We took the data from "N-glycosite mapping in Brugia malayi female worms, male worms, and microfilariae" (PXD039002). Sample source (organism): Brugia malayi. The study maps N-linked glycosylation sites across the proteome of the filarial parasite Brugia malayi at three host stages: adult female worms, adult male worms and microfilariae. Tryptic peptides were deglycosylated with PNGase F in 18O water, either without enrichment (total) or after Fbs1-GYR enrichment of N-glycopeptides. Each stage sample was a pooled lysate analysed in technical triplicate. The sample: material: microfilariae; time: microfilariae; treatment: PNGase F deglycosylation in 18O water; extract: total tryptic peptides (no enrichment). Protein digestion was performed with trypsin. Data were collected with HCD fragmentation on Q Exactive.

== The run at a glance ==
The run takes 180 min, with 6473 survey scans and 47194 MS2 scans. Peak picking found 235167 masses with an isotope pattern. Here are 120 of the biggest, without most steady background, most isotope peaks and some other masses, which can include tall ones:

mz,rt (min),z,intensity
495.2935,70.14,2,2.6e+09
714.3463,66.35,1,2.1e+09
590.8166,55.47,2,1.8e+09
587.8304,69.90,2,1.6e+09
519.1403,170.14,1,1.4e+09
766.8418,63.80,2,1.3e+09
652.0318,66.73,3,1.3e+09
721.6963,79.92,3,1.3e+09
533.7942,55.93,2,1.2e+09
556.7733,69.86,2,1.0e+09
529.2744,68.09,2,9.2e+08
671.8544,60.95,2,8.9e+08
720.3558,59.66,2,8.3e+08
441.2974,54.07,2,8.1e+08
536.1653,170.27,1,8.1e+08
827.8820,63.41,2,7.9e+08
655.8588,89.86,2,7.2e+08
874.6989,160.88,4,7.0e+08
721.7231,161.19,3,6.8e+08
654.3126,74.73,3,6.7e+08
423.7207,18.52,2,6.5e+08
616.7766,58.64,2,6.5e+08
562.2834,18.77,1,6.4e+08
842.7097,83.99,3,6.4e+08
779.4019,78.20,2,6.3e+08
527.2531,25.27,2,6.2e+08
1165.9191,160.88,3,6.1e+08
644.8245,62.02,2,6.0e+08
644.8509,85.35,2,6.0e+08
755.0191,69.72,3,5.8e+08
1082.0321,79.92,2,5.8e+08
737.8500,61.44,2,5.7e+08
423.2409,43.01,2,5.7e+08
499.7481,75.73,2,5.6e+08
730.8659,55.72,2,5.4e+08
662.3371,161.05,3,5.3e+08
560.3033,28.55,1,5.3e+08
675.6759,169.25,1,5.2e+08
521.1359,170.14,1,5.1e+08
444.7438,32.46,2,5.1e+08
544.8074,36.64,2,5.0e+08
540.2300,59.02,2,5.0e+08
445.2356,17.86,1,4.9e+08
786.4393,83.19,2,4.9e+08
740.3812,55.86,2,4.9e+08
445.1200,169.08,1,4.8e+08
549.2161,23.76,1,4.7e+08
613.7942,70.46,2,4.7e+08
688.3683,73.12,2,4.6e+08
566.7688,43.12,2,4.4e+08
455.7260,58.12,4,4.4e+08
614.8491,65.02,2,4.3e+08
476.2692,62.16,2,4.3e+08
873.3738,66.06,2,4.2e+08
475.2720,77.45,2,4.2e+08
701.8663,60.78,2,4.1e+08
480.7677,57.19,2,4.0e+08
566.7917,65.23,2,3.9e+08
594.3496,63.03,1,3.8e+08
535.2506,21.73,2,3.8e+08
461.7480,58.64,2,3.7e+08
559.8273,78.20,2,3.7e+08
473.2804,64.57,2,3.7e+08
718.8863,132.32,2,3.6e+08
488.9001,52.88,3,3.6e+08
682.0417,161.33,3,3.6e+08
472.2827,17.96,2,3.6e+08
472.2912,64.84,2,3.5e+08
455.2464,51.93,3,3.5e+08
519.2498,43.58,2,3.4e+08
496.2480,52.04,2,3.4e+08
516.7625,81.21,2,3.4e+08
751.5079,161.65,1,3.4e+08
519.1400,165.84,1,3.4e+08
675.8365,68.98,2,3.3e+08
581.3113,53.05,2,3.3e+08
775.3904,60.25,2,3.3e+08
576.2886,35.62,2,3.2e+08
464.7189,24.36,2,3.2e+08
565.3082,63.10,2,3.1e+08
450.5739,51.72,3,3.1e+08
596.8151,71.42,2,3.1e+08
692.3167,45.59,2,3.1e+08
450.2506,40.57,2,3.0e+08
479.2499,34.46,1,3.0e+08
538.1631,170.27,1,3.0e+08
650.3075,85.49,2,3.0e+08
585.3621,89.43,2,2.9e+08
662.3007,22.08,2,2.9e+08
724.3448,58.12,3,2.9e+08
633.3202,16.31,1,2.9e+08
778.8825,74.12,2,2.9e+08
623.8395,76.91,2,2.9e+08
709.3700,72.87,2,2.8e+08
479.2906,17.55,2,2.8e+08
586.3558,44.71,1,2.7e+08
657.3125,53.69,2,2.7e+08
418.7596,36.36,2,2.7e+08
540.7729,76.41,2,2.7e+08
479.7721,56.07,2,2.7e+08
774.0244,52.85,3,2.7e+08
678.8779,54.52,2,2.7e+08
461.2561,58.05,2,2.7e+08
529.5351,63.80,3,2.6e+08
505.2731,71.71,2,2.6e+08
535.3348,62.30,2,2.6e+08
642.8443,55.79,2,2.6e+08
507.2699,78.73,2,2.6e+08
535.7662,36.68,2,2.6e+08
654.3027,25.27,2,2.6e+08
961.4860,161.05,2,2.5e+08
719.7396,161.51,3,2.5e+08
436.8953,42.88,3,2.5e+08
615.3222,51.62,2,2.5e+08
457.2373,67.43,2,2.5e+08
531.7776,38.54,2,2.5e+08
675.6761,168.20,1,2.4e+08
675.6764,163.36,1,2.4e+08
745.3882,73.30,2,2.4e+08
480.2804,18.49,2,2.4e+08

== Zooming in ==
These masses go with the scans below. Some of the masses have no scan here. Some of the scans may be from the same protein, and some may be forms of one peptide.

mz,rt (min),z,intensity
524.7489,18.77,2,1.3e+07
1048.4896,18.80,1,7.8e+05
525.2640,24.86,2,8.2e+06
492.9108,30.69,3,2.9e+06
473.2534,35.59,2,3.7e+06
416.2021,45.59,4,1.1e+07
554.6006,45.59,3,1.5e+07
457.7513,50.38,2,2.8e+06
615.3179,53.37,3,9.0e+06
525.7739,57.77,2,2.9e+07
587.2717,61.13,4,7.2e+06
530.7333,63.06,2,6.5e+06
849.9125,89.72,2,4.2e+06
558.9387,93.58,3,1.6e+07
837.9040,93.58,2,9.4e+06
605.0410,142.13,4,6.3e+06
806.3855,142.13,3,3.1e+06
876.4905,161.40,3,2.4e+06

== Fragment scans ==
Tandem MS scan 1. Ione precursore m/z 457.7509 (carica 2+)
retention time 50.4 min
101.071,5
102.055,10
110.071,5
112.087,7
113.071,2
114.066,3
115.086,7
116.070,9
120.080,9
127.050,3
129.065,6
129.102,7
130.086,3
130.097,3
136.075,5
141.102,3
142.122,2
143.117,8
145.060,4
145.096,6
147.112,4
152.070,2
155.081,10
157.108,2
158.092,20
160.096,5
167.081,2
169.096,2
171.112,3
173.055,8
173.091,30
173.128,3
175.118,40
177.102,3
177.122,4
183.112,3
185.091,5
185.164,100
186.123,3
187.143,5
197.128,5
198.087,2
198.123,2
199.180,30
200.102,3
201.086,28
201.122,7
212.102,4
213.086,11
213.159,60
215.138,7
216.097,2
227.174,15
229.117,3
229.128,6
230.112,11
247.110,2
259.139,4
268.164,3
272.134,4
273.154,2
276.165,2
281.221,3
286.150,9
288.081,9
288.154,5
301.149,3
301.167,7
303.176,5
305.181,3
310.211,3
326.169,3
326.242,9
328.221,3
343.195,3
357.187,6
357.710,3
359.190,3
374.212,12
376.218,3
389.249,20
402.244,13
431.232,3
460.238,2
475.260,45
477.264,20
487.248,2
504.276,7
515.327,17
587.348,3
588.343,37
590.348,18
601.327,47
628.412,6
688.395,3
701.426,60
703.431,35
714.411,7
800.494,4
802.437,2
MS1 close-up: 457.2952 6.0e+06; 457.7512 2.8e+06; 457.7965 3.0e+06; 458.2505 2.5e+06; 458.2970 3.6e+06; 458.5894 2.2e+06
What each peak is:
175.12,y1
276.17,y2
389.25,y3
504.28,y4
601.33,y5
301.17,y5++
714.41,y6
357.71,y6++
201.09,b2
157.11,y1-H2O
158.09,y1-NH3
259.14,y2-NH3
487.25,y4-NH3
173.09,a2
326.17,internal IPD
102.06,immonium E
112.09,immonium R-NH3
Possible identities: {"AEIPDLTR": "98%"}
From: ANTH domain containing protein (Bma-unc-11, A0A4E9FFF1)
Probable co-eluting peptide: DGDILLNR, charge 2, m/z 458.25; its peaks: b2 173.06, b3 288.08, y3 402.24, y4 515.33, y5 628.41

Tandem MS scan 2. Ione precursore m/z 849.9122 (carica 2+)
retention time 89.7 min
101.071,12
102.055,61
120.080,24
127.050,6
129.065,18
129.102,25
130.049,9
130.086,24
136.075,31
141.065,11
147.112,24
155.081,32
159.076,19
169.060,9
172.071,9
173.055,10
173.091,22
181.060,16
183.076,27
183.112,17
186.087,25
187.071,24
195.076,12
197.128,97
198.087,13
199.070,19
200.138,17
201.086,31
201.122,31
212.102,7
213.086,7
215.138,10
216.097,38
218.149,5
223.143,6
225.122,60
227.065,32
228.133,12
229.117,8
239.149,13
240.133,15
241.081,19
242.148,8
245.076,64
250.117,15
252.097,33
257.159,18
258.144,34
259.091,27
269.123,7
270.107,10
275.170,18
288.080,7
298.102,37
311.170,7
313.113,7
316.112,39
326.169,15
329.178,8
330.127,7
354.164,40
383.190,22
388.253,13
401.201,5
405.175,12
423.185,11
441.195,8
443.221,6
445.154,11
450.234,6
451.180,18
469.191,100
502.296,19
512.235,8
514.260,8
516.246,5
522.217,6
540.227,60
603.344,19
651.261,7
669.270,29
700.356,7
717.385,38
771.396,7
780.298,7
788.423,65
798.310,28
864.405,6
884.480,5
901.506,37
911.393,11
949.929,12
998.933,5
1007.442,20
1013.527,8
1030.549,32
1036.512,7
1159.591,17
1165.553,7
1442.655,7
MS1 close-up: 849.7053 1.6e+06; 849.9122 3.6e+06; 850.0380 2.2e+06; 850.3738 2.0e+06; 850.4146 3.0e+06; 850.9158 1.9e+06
What each peak is:
147.11,y1
275.17,y2
388.25,y3
502.30,y4
603.34,y5
717.39,y6
788.42,y7
901.51,y8
1030.55,y9
1159.59,y10
225.12,b2
354.16,b3
469.19,b4
540.23,b5
669.27,b6
798.31,b7
911.39,b8
129.10,y1-H2O
130.09,y1-NH3
257.16,y2-H2O
258.14,y2-NH3
700.36,y6-NH3
771.40,y7-NH3
884.48,y8-NH3
1013.53,y9-NH3
451.18,b4-H2O
522.22,b5-H2O
651.26,b6-H2O
780.30,b7-H2O
197.13,a2
326.17,a3
441.20,a4
512.24,a5
159.08,internal DA-CO
173.09,internal AE-CO
183.08,internal AE-H2O
186.09,internal AN
187.07,internal DA
198.09,internal NT-H2O
200.14,internal NL-CO
201.09,internal AE
216.10,internal NT
227.07,internal ED-H2O
228.13,internal NL
241.08,internal EE-H2O
242.15,internal LQ
245.08,internal ED
259.09,internal EE
298.10,internal EDA-H2O
311.17,internal TNL-H2O
316.11,internal EDA
329.18,internal TNL
330.13,internal AEE
443.22,internal NTNL
445.15,internal EDAE
101.07,immonium Q
102.06,immonium E
Possible identities: {"[Gln->pyro-Glu]-QLEDAEELANTNLQK": "99%"}
From: Myosin heavy chain B (MHC B), putative (Bm3307, A0A4E9FJB5)

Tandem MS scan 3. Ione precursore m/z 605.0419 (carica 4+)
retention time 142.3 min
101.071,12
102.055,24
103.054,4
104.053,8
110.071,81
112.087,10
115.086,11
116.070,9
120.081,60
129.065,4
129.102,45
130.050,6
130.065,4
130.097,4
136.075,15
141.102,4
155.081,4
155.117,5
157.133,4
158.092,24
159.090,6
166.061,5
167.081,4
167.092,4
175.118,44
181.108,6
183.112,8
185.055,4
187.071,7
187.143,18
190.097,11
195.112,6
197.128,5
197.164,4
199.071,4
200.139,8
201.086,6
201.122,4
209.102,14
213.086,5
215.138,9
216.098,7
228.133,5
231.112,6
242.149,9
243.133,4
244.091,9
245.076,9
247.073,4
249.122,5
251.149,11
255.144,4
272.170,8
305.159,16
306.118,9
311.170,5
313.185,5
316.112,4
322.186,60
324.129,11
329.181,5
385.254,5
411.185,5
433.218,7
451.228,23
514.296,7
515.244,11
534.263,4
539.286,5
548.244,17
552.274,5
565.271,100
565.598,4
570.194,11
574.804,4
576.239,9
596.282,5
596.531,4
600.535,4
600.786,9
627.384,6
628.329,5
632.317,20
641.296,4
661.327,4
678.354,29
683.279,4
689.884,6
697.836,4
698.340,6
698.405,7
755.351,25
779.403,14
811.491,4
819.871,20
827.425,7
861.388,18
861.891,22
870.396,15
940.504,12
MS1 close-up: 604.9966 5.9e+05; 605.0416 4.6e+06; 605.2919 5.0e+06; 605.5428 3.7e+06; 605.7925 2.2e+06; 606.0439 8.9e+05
What each peak is:
175.12,y1
322.19,y2
451.23,y3
565.27,y4
678.35,y5
779.40,y6
200.14,b2
329.18,b3
515.24,b5
628.33,b6
827.43,b8
940.50,b9
539.29,b10++
574.80,b11++
632.32,b12++
697.84,b13++
755.35,b14++
819.87,b15++
870.40,b16++
158.09,y1-NH3
305.16,y2-NH3
433.22,y3-H2O
548.24,y4-NH3
661.33,y5-NH3
183.11,b2-NH3
311.17,b3-H2O
249.12,b5-H2O++
861.39,b16-H2O++
600.54,prec-H2O++++
600.79,prec-NH3++++
181.11,internal HA-CO
187.07,internal EG
187.14,internal TL-CO
197.13,internal TL-H2O
201.09,internal AE
209.10,internal HA
215.14,internal TL
216.10,internal NE-CO
228.13,internal LN
242.15,internal LQ
243.13,internal EL
244.09,internal NE
245.08,internal DE
247.07,internal DM
251.15,internal IH
313.19,internal LQA
316.11,internal EGE
324.13,internal HAD
101.07,immonium Q
102.06,immonium E
104.05,immonium M
110.07,immonium H
112.09,immonium R-NH3
120.08,immonium F
698.34,b13++ isotope
861.89,b16-H2O++ isotope
Possible identities: {"KAEGELQAIHADMDETLNEFR": "99%"}
From: Myosin heavy chain B (MHC B), putative (Bm3307, A0A4E9FJB5)

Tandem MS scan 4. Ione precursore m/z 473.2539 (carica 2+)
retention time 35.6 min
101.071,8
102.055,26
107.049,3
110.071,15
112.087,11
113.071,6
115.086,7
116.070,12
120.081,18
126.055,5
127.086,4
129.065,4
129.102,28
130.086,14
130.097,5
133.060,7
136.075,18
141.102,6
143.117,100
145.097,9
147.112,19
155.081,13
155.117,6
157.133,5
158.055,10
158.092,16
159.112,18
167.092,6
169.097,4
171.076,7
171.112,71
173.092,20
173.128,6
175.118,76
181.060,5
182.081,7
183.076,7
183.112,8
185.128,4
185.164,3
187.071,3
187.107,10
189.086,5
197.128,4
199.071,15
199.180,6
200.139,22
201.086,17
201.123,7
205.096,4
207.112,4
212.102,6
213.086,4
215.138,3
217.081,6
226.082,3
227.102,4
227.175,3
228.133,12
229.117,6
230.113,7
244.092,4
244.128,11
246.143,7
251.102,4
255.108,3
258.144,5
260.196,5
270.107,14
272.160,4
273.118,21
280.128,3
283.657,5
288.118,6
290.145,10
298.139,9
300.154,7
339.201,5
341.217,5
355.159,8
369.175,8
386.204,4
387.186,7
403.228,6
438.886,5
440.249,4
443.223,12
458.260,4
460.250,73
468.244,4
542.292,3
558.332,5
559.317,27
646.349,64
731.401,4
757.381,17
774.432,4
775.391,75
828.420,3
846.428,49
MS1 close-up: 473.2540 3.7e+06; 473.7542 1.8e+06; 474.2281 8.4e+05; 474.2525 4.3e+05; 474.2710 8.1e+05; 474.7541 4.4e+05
What each peak is:
175.12,y1
290.15,y2
403.23,y3
460.25,y4
559.32,y5
646.35,y6
775.39,y7
846.43,y8
171.11,b2
300.15,b3
387.19,b4
158.09,y1-NH3
273.12,y2-NH3
386.20,y3-NH3
443.22,y4-NH3
542.29,y5-NH3
757.38,y7-H2O
828.42,y8-H2O
369.18,b4-H2O
468.24,b5-H2O
143.12,a2
272.16,a3
159.11,internal SV-CO
169.10,internal SV-H2O
173.09,internal AE-CO
183.08,internal AE-H2O
187.11,internal SV
189.09,internal ES-CO
199.07,internal ES-H2O
201.09,internal AE
201.12,internal ID-CO
217.08,internal ES
229.12,internal ID
244.13,internal SVG
270.11,internal AES-H2O
288.12,internal AES
102.06,immonium E
112.09,immonium R-NH3
Possible identities: {"VAESVGIDR": "99%"}
From: ANTH domain containing protein (Bma-unc-11, A0A4E9FFF1)

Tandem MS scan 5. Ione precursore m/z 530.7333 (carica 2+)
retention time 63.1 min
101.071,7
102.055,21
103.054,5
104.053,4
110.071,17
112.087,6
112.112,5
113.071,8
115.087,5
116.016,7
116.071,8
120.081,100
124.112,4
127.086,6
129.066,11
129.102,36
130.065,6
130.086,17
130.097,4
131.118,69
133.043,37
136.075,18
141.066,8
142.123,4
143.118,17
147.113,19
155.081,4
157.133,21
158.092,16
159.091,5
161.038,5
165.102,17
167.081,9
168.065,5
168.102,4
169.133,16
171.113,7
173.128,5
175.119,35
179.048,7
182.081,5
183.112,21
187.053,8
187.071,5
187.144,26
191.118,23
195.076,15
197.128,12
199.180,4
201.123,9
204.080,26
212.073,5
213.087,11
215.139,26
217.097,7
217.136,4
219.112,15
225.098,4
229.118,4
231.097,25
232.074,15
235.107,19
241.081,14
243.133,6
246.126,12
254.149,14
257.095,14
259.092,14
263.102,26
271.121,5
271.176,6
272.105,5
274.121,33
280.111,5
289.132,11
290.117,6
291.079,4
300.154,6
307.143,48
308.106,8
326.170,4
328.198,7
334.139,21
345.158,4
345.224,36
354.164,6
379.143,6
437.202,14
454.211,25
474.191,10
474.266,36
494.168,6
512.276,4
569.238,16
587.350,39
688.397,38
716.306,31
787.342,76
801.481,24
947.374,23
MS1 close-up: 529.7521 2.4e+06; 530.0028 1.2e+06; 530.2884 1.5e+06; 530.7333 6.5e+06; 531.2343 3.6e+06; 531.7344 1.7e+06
What each peak is:
147.11,y1
307.14,y2
454.21,y3
569.24,y4
716.31,y5
787.34,y6
947.37,y7
474.19,y7++
274.12,b2
345.16,b3
129.10,y1-H2O
130.09,y1-NH3
289.13,y2-H2O
290.12,y2-NH3
246.13,a2
334.14,internal AFD
379.14,internal C[Carbamidomethyl]AF
494.17,internal C[Carbamidomethyl]AFD
120.08,immonium F
133.04,immonium C(cam)
Possible identities: {"LC[Carbamidomethyl]AFDFC[Carbamidomethyl]K": "99%"}
From: ANTH domain containing protein (Bma-unc-11, A0A4E9FFF1)
Probable co-eluting peptide: EELTLEGIR, charge 2, m/z 530.29; its peaks: y1 175.12, b2 259.09, y3 345.22, y4 474.27, y5 587.35, y6 688.40, y7 801.48

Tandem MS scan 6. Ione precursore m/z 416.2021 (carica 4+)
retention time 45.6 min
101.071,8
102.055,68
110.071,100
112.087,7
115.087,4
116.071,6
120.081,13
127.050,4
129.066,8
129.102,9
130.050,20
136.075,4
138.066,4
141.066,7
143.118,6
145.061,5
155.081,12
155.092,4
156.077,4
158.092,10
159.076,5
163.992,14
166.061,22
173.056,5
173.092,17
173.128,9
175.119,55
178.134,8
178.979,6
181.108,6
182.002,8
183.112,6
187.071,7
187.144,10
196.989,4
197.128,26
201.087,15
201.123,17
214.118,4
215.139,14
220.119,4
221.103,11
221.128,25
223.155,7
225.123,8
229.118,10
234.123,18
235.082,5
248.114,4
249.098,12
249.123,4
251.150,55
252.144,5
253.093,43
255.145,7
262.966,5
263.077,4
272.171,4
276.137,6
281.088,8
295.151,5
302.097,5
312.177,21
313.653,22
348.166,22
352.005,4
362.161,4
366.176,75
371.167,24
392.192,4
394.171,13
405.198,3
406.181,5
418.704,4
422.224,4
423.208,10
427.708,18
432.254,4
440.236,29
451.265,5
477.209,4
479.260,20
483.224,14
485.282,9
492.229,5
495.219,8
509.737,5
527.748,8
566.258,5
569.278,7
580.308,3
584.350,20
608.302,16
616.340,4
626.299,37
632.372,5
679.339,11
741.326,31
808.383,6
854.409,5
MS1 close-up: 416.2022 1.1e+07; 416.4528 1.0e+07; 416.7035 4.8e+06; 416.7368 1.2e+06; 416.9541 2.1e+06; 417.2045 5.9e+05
What each peak is:
175.12,y1
312.18,y2
440.24,y3
569.28,y4
626.30,y5
313.65,y5++
741.33,y6
371.17,y6++
854.41,y7
427.71,y7++
492.23,y8++
527.75,y9++
251.15,b2
366.18,b3
479.26,b4
608.30,b5
679.34,b6
808.38,b7
158.09,y1-NH3
295.15,y2-NH3
422.22,y3-H2O
423.21,y3-NH3
276.14,y4-H2O++
362.16,y6-H2O++
418.70,y7-H2O++
483.22,y8-H2O++
348.17,b3-H2O
223.16,a2
451.27,a4
580.31,a5
145.06,internal DG-CO
159.08,internal GE-CO
173.06,internal DG
173.09,internal EA-CO
187.07,internal GE
201.09,internal EA
201.12,internal DL-CO
229.12,internal DL
253.09,internal HD
302.10,internal DGE
495.22,internal HDLE
101.07,immonium Q
102.06,immonium E
110.07,immonium H
112.09,immonium R-NH3
Possible identities: {"IHDLEAELDGEQHR": "99%"}
From: Myosin heavy chain B (MHC B), putative (Bm3307, A0A4E9FJB5)

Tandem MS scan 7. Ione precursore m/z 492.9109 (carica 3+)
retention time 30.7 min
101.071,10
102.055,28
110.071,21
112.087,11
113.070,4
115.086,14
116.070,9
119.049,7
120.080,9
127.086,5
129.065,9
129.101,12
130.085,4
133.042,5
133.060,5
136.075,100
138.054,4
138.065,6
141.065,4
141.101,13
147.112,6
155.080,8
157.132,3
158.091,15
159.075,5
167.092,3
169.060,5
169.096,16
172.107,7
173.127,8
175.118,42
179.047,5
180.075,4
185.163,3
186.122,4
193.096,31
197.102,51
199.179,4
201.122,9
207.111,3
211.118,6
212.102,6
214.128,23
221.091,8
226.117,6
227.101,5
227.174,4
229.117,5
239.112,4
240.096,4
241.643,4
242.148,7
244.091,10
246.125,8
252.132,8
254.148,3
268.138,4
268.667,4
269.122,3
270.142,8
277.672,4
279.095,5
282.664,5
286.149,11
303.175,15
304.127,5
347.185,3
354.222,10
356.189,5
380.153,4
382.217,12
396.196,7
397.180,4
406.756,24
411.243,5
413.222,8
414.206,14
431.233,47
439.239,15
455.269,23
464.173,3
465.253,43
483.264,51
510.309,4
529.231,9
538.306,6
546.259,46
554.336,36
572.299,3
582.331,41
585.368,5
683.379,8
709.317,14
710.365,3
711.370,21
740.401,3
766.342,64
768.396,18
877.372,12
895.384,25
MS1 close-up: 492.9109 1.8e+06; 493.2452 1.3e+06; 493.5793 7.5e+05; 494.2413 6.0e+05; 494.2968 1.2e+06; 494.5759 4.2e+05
What each peak is:
175.12,y1
303.18,y2
431.23,y3
546.26,y4
709.32,y5
766.34,y6
895.38,y7
214.13,b2
382.22,b4
483.26,b5
582.33,b6
711.37,b7
356.19,b7++
768.40,b8
158.09,y1-NH3
286.15,y2-NH3
413.22,y3-H2O
414.21,y3-NH3
529.23,y4-NH3
877.37,y7-H2O
197.10,b2-NH3
465.25,b5-H2O
282.66,b6-H2O++
347.19,b7-H2O++
354.22,a4
455.27,a5
554.34,a6
683.38,a7
740.40,a8
141.10,internal PA-CO
169.10,internal PA
173.13,internal TV-CO
193.10,internal GY-CO
201.12,internal TV
221.09,internal GY
229.12,internal VE
244.09,internal DQ
252.13,internal PAT-H2O
270.14,internal PAT
279.10,internal YD
464.17,internal GYDQ
101.07,immonium Q
102.06,immonium E
112.09,immonium R-NH3
136.08,immonium Y
Possible identities: {"GRPATVEGYDQQR": "99%"}
From: C6 domain-containing protein (Bm4911, A0A4E9ESI5)

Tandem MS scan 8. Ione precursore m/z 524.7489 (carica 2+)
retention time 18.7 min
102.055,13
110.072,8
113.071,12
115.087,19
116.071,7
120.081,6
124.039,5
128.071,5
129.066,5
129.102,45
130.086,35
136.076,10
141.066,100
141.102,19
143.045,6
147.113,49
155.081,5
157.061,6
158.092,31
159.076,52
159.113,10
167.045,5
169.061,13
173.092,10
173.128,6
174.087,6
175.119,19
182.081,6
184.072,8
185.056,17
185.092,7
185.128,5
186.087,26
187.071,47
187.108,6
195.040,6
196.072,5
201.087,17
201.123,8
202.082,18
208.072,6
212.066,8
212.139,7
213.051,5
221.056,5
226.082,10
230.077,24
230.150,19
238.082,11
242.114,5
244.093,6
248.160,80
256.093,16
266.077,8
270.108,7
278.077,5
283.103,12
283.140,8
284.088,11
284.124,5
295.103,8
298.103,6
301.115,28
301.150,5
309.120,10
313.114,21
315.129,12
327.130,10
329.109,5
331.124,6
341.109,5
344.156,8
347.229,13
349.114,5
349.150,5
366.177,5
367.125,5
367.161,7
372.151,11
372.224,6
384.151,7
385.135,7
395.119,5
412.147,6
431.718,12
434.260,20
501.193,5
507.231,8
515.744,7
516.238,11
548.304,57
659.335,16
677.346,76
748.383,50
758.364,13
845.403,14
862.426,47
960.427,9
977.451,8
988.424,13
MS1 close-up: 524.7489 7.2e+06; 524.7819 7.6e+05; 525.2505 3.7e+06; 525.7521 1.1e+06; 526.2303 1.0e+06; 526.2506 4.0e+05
What each peak is:
147.11,y1
248.16,y2
347.23,y3
434.26,y4
548.30,y5
677.35,y6
748.38,y7
862.43,y8
431.72,y8++
977.45,y9
187.07,b2
301.12,b3
372.15,b4
501.19,b5
129.10,y1-H2O
130.09,y1-NH3
230.15,y2-H2O
659.34,y6-H2O
845.40,y8-NH3
960.43,y9-NH3
169.06,b2-H2O
283.10,b3-H2O
284.09,b3-NH3
159.08,a2
344.16,a4
515.74,prec-H2O++
516.24,prec-NH3++
158.09,internal NA-CO
159.11,internal SV-CO
173.09,internal AE-CO
173.13,internal VT-CO
174.09,internal NS-CO
184.07,internal NS-H2O
186.09,internal NA
187.11,internal SV
201.09,internal AE
201.12,internal VT
202.08,internal NS
226.08,internal EN-H2O
230.08,internal DN
244.09,internal EN
283.14,internal NSV-H2O
301.15,internal NSV
313.11,internal ENS-H2O
315.13,internal NAE
331.12,internal ENS
102.06,immonium E
Possible identities: {"ADNAENSVTK": "99%"}
From: Myosin heavy chain B (MHC B), putative (Bm3307, A0A4E9FJB5)

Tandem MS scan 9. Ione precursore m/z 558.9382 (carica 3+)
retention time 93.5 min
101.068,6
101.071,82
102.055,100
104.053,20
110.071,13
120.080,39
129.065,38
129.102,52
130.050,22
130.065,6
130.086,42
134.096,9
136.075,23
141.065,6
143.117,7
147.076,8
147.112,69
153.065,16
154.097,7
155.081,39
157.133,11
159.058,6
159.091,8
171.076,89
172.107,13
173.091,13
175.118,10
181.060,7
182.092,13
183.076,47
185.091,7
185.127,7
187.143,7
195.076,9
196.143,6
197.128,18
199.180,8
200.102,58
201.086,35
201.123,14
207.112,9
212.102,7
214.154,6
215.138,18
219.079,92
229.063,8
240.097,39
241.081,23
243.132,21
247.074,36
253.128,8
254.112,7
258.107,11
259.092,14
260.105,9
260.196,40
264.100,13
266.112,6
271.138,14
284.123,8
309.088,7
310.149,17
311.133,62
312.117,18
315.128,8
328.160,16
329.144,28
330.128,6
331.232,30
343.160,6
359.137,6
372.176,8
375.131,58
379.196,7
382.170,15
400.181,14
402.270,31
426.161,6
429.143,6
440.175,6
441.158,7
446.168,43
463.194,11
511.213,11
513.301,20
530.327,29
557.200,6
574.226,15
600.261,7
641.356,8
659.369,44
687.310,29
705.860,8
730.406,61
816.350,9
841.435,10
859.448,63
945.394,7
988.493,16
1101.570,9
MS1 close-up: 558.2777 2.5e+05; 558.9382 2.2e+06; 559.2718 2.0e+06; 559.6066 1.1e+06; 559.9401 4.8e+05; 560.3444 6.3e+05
What each peak is:
147.11,y1
260.20,y2
331.23,y3
402.27,y4
530.33,y5
659.37,y6
730.41,y7
859.45,y8
988.49,y9
1101.57,y10
247.07,b2
375.13,b3
446.17,b4
574.23,b5
687.31,b6
816.35,b7
945.39,b8
129.10,y1-H2O
130.09,y1-NH3
513.30,y5-NH3
641.36,y6-H2O
841.44,y8-H2O
705.86,y13-H2O++
229.06,b2-H2O
429.14,b4-NH3
557.20,b5-NH3
219.08,a2
271.14,internal QAA
311.13,internal AEQ-H2O
312.12,internal EEA-H2O
328.16,internal QAQ
329.14,internal AEQ
330.13,internal EEA
372.18,internal LEE
400.18,internal AEQA
101.07,immonium Q
102.06,immonium E
104.05,immonium M
Possible identities: {"DMQAQLEEAEQAALK": "99%"}
From: Myosin heavy chain B (MHC B), putative (Bm3307, A0A4E9FJB5)

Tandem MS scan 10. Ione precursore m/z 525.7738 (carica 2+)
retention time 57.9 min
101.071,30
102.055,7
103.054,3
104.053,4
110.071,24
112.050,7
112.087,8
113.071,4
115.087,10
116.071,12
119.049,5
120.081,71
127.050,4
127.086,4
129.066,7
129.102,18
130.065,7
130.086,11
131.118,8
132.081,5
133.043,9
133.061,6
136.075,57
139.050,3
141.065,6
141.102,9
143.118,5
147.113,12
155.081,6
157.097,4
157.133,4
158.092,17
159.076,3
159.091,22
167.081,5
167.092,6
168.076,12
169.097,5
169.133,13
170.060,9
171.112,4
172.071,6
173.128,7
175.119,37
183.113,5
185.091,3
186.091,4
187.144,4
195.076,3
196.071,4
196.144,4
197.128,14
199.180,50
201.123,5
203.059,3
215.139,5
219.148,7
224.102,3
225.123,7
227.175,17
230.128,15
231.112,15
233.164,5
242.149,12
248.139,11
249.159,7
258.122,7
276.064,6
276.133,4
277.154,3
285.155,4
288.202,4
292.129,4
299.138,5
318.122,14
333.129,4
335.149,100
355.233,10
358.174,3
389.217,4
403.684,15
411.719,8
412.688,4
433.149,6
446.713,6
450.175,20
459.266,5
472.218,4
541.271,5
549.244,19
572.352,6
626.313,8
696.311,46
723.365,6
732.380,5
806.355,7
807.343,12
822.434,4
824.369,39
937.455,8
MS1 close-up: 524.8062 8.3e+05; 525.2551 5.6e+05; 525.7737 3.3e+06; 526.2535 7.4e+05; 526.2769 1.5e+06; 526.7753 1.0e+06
What each peak is:
175.12,y1
335.15,y2
450.18,y3
549.24,y4
696.31,y5
824.37,y6
412.69,y6++
937.46,y7
227.18,b2
355.23,b3
158.09,y1-NH3
318.12,y2-NH3
433.15,y3-NH3
806.36,y6-H2O
807.34,y6-NH3
403.68,y6-H2O++
199.18,a2
242.15,internal LQ
248.14,internal QF-CO
276.06,internal DC[Carbamidomethyl]
276.13,internal QF
389.22,internal LQF
101.07,immonium Q
112.09,immonium R-NH3
120.08,immonium F
133.04,immonium C(cam)
Possible identities: {"ILQFVDC[Carbamidomethyl]R": "99%"}
From: C6 domain-containing protein (Bm4911, A0A4E9ESI5)

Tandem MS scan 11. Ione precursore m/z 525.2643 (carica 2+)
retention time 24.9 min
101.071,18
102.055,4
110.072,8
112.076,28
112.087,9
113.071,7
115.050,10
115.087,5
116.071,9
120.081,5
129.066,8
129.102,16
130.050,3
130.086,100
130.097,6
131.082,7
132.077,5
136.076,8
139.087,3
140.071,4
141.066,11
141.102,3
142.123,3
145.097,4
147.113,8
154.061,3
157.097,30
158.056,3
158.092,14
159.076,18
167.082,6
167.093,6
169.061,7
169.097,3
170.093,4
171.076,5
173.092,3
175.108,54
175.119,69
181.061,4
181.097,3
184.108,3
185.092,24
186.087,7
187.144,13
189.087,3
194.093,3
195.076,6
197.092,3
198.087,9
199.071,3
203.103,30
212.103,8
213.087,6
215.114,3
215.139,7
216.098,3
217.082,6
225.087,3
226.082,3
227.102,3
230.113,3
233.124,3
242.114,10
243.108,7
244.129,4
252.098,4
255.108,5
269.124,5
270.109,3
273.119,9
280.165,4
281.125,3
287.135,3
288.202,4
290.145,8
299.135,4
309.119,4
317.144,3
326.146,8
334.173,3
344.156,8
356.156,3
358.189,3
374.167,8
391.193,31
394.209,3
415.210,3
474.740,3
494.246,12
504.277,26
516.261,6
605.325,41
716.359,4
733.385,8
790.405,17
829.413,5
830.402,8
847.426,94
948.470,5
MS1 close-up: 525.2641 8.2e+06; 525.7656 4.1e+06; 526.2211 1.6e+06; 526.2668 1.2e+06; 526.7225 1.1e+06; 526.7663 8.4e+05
What each peak is:
175.12,y1
290.15,y2
391.19,y3
504.28,y4
605.33,y5
733.39,y6
790.41,y7
847.43,y8
948.47,y9
474.74,y9++
203.10,b2
317.14,b4
158.09,y1-NH3
273.12,y2-NH3
374.17,y3-NH3
716.36,y6-NH3
358.19,y6-H2O++
829.41,y8-H2O
830.40,y8-NH3
415.21,y8-H2O++
185.09,b2-H2O
242.11,b3-H2O
299.14,b4-H2O
175.11,a2
516.26,prec-H2O++
115.05,internal GG
131.08,internal TG-CO
141.07,internal TG-H2O
159.08,internal TG
186.09,internal GQ
187.14,internal TI-CO
189.09,internal TD-CO
198.09,internal TGG-H2O
199.07,internal TD-H2O
212.10,internal QT-H2O
215.14,internal TI
216.10,internal TGG
217.08,internal TD
230.11,internal QT
243.11,internal GGQ
269.12,internal GQT-H2O
287.14,internal GQT
344.16,internal TGGQ
101.07,immonium Q
112.09,immonium R-NH3
Possible identities: {"TTGGQTITDR": "99%"}
From: ANTH domain containing protein (Bma-unc-11, A0A4E9FFF1)

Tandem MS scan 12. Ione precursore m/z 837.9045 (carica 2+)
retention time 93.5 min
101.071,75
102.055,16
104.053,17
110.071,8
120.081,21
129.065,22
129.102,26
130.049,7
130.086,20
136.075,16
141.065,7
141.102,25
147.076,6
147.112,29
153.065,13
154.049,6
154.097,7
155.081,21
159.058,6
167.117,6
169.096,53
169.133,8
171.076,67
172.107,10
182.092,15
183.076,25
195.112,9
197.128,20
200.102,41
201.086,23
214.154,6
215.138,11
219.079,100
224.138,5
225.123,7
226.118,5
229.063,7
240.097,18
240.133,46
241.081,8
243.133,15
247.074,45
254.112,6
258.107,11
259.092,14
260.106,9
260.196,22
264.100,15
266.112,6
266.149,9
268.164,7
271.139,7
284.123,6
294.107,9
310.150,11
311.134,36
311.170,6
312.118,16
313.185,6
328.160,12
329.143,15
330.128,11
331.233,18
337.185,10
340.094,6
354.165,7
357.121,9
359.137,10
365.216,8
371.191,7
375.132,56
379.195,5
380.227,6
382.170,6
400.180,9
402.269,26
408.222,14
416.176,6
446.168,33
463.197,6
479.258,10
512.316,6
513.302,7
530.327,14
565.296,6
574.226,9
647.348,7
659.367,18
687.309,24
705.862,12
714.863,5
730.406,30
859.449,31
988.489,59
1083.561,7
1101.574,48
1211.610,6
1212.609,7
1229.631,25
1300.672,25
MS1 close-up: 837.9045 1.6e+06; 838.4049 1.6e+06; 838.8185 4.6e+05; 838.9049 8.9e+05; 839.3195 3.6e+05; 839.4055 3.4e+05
Same neutral mass as scan 9, in a different charge state and at about the same time. Shared peaks include scan 9's y3, y4, y5, y6, y7, y8, y9 and y10.
What each peak is:
147.11,y1
260.20,y2
331.23,y3
402.27,y4
530.33,y5
659.37,y6
730.41,y7
859.45,y8
988.49,y9
1101.57,y10
1229.63,y11
1300.67,y12
714.86,y13++
247.07,b2
375.13,b3
446.17,b4
574.23,b5
687.31,b6
129.10,y1-H2O
130.09,y1-NH3
513.30,y5-NH3
1083.56,y10-H2O
1211.61,y11-H2O
1212.61,y11-NH3
705.86,y13-H2O++
229.06,b2-H2O
357.12,b3-H2O
219.08,a2
172.11,internal QA-CO
183.08,internal EA-H2O
200.10,internal QA
201.09,internal EA
215.14,internal LE-CO
225.12,internal LE-H2O
240.10,internal EQ-H2O
241.08,internal EE-H2O
243.13,internal LE
258.11,internal EQ
259.09,internal EE
260.11,internal MQ
271.14,internal QAA
311.13,internal AEQ-H2O
312.12,internal EEA-H2O
313.19,internal AQL
328.16,internal QAQ
329.14,internal AEQ
330.13,internal EEA
371.19,internal QLE
400.18,internal AEQA
101.07,immonium Q
102.06,immonium E
104.05,immonium M
Possible identities: {"DMQAQLEEAEQAALK": "99%"}
From: Myosin heavy chain B (MHC B), putative (Bm3307, A0A4E9FJB5)

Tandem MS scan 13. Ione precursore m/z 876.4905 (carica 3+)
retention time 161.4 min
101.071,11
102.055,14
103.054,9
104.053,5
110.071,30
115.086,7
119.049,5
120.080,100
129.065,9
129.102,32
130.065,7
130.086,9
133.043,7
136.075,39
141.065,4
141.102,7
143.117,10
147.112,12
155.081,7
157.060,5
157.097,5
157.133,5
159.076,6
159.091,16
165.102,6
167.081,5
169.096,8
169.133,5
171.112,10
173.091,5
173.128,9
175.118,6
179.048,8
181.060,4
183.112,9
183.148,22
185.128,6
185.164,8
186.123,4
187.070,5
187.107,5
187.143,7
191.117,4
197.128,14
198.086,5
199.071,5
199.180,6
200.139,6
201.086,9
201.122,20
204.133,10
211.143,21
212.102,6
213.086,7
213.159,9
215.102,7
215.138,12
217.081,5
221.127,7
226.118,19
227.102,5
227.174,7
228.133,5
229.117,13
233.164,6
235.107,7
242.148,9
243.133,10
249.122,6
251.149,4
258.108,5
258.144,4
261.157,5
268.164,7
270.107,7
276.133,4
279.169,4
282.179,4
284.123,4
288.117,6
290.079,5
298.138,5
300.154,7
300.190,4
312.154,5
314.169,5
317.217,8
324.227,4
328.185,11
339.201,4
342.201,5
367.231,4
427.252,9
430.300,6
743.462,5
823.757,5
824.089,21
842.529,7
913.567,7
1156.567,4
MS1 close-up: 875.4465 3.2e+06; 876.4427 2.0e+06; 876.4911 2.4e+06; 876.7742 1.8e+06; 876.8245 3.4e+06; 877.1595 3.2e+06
What each peak is:
147.11,y1
204.13,y2
317.22,y3
430.30,y4
743.46,y7
842.53,y8
913.57,y9
215.10,b2
328.19,b3
427.25,b4
129.10,y1-H2O
130.09,y1-NH3
186.12,y2-H2O
187.11,a2
300.19,a3
242.15,internal AVA
258.14,internal SGL
300.15,internal GLE
314.17,internal AEL
102.06,immonium E
120.08,immonium F
Possible identities: {"VDIVLDNSGLELFADLAVAELLIGK": "90%"}
From: Sugar phosphate phosphatase (Bm3723, A0A0H5S7J4)

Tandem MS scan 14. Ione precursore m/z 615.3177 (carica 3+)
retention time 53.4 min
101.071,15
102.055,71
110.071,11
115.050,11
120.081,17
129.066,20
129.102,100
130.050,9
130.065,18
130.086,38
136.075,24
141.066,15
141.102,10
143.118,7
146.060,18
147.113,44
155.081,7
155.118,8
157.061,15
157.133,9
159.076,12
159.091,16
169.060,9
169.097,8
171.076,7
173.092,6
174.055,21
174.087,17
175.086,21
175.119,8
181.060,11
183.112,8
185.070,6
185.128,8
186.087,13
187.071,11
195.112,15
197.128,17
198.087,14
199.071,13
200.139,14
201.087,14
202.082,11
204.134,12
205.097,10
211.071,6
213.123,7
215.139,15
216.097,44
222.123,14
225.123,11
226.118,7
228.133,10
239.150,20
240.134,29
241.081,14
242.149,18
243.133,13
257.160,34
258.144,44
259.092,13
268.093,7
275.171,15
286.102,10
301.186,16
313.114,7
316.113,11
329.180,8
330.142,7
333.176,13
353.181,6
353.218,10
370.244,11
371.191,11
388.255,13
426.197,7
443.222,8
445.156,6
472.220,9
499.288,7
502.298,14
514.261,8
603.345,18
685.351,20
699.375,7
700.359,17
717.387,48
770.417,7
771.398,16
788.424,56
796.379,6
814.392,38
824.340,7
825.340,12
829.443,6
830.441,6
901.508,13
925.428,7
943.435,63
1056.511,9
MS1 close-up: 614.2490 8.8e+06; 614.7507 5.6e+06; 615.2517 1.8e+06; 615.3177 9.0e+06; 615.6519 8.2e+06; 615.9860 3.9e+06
Compared with scan 2, this peptide measures about 145.12 Da heavier. Shared peaks include that scan's y1, y2, y3, y4, y5, y6, y7 and y8. Shifted by that mass: scan 2's b2 to 370.24 (b3 here), b3 to 499.29 (b4 here), b5 to 685.35 (b6 here), b6 to 814.39 (b7 here), b7 to 943.44 (b8 here).
What each peak is:
147.11,y1
275.17,y2
388.26,y3
502.30,y4
603.35,y5
717.39,y6
788.42,y7
901.51,y8
257.16,b2
370.24,b3
499.29,b4
685.35,b6
814.39,b7
943.44,b8
472.22,b8++
1056.51,b9
129.10,y1-H2O
130.09,y1-NH3
258.14,y2-NH3
699.38,y6-H2O
700.36,y6-NH3
770.42,y7-H2O
771.40,y7-NH3
239.15,b2-H2O
240.13,b2-NH3
120.08,b2-H2O++
353.22,b3-NH3
796.38,b7-H2O
925.43,b8-H2O
316.11,internal EDA
329.18,internal TNL
330.14,internal NTN
353.18,internal QLE-H2O
371.19,internal QLE
443.22,internal NTNL
445.16,internal EDAE
101.07,immonium Q
102.06,immonium E
Possible identities: {"KQLEDAEELANTNLQK": "99%"}
From: Myosin heavy chain B (MHC B), putative (Bm3307, A0A4E9FJB5)

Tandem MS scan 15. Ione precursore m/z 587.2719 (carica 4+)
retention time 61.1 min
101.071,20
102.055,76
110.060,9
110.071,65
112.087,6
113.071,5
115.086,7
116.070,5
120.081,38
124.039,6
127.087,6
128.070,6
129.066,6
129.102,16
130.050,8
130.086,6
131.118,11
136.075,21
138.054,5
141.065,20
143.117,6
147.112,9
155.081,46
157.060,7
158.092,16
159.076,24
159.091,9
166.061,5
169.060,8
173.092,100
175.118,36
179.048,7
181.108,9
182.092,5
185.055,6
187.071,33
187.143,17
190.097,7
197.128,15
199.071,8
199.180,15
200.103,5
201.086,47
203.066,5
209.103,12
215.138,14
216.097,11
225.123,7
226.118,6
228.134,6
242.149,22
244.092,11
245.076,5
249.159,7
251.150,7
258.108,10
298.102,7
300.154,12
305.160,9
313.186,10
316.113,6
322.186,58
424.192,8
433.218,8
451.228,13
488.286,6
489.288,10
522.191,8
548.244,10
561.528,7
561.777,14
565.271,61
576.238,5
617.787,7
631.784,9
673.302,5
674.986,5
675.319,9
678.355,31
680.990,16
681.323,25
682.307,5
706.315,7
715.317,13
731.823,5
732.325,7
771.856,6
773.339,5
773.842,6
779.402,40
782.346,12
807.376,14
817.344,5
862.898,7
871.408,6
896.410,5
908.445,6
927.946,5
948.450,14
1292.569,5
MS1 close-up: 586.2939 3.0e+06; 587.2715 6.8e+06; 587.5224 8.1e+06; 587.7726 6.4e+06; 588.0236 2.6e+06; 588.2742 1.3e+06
What each peak is:
175.12,y1
322.19,y2
451.23,y3
226.12,y3++
565.27,y4
678.36,y5
779.40,y6
908.45,y7
201.09,b2
258.11,b3
158.09,y1-NH3
305.16,y2-NH3
433.22,y3-H2O
548.24,y4-NH3
681.32,b7-H2O
682.31,b7-NH3
173.09,a2
159.08,internal EG-CO
169.06,internal EG-H2O
187.07,internal EG
187.14,internal TL-CO
197.13,internal TL-H2O
200.10,internal QA
215.14,internal TL
216.10,internal NE-CO
228.13,internal LN
242.15,internal LQ
244.09,internal NE
245.08,internal DE
298.10,internal EGE-H2O
300.15,internal GEL
313.19,internal LQA
316.11,internal EGE
101.07,immonium Q
102.06,immonium E
110.07,immonium H
112.09,immonium R-NH3
120.08,immonium F
Possible identities: {"AEGELQAIH[Carbamidomethyl]ADMDETLNEFR": "30%"}
From: Myosin heavy chain B (MHC B), putative (Bm3307, A0A4E9FJB5), if the peptide is right

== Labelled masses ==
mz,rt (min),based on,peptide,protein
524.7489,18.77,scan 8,ADNAENSVTK,"Myosin heavy chain B (MHC B), putative (A0A4E9FJB5)"
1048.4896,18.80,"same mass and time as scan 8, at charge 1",ADNAENSVTK,"Myosin heavy chain B (MHC B), putative (A0A4E9FJB5)"
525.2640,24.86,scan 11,TTGGQTITDR,Bma-unc-11
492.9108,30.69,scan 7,GRPATVEGYDQQR,C6 domain-containing protein (A0A4E9ESI5)
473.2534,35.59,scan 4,VAESVGIDR,Bma-unc-11
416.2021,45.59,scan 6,IHDLEAELDGEQHR,"Myosin heavy chain B (MHC B), putative (A0A4E9FJB5)"
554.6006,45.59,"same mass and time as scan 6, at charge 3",IHDLEAELDGEQHR,"Myosin heavy chain B (MHC B), putative (A0A4E9FJB5)"
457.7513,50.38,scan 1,AEIPDLTR,Bma-unc-11
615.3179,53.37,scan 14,KQLEDAEELANTNLQK,"Myosin heavy chain B (MHC B), putative (A0A4E9FJB5)"
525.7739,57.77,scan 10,ILQFVDC[Carbamidomethyl]R,C6 domain-containing protein (A0A4E9ESI5)
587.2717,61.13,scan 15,AEGELQAIH[Carbamidomethyl]ADMDETLNEFR (only a guess),"Myosin heavy chain B (MHC B), putative (A0A4E9FJB5), if the peptide is right"
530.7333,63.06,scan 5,LC[Carbamidomethyl]AFDFC[Carbamidomethyl]K,Bma-unc-11
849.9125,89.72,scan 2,[Gln->pyro-Glu]-QLEDAEELANTNLQK,"Myosin heavy chain B (MHC B), putative (A0A4E9FJB5)"
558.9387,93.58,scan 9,DMQAQLEEAEQAALK,"Myosin heavy chain B (MHC B), putative (A0A4E9FJB5)"
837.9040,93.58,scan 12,DMQAQLEEAEQAALK,"Myosin heavy chain B (MHC B), putative (A0A4E9FJB5)"
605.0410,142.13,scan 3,KAEGELQAIHADMDETLNEFR,"Myosin heavy chain B (MHC B), putative (A0A4E9FJB5)"
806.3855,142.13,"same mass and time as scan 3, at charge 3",KAEGELQAIHADMDETLNEFR,"Myosin heavy chain B (MHC B), putative (A0A4E9FJB5)"
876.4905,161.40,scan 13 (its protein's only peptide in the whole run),VDIVLDNSGLELFADLAVAELLIGK,Sugar phosphate phosphatase (A0A0H5S7J4) (rests on one peptide)

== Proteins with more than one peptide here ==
- Scans 1, 4, 5 and 11: 4 peptides of ANTH domain containing protein (Bma-unc-11, A0A4E9FFF1). These scans cover residues 15-24, 178-185 and 292-308 of its 892 residues.
- Scans 2, 3, 6, 8, 9, 12 and 14: 6 peptides of Myosin heavy chain B (MHC B), putative (Bm3307, A0A4E9FJB5). These scans cover residues 1743-1763, 1806-1820, 1833-1846, 1894-1909 and 1924-1933 of its 1970 residues. Scan 15 may belong here too.
- Scans 7 and 10: 2 peptides of C6 domain-containing protein (Bm4911, A0A4E9ESI5). These scans cover residues 84-96 and 125-132 of its 133 residues.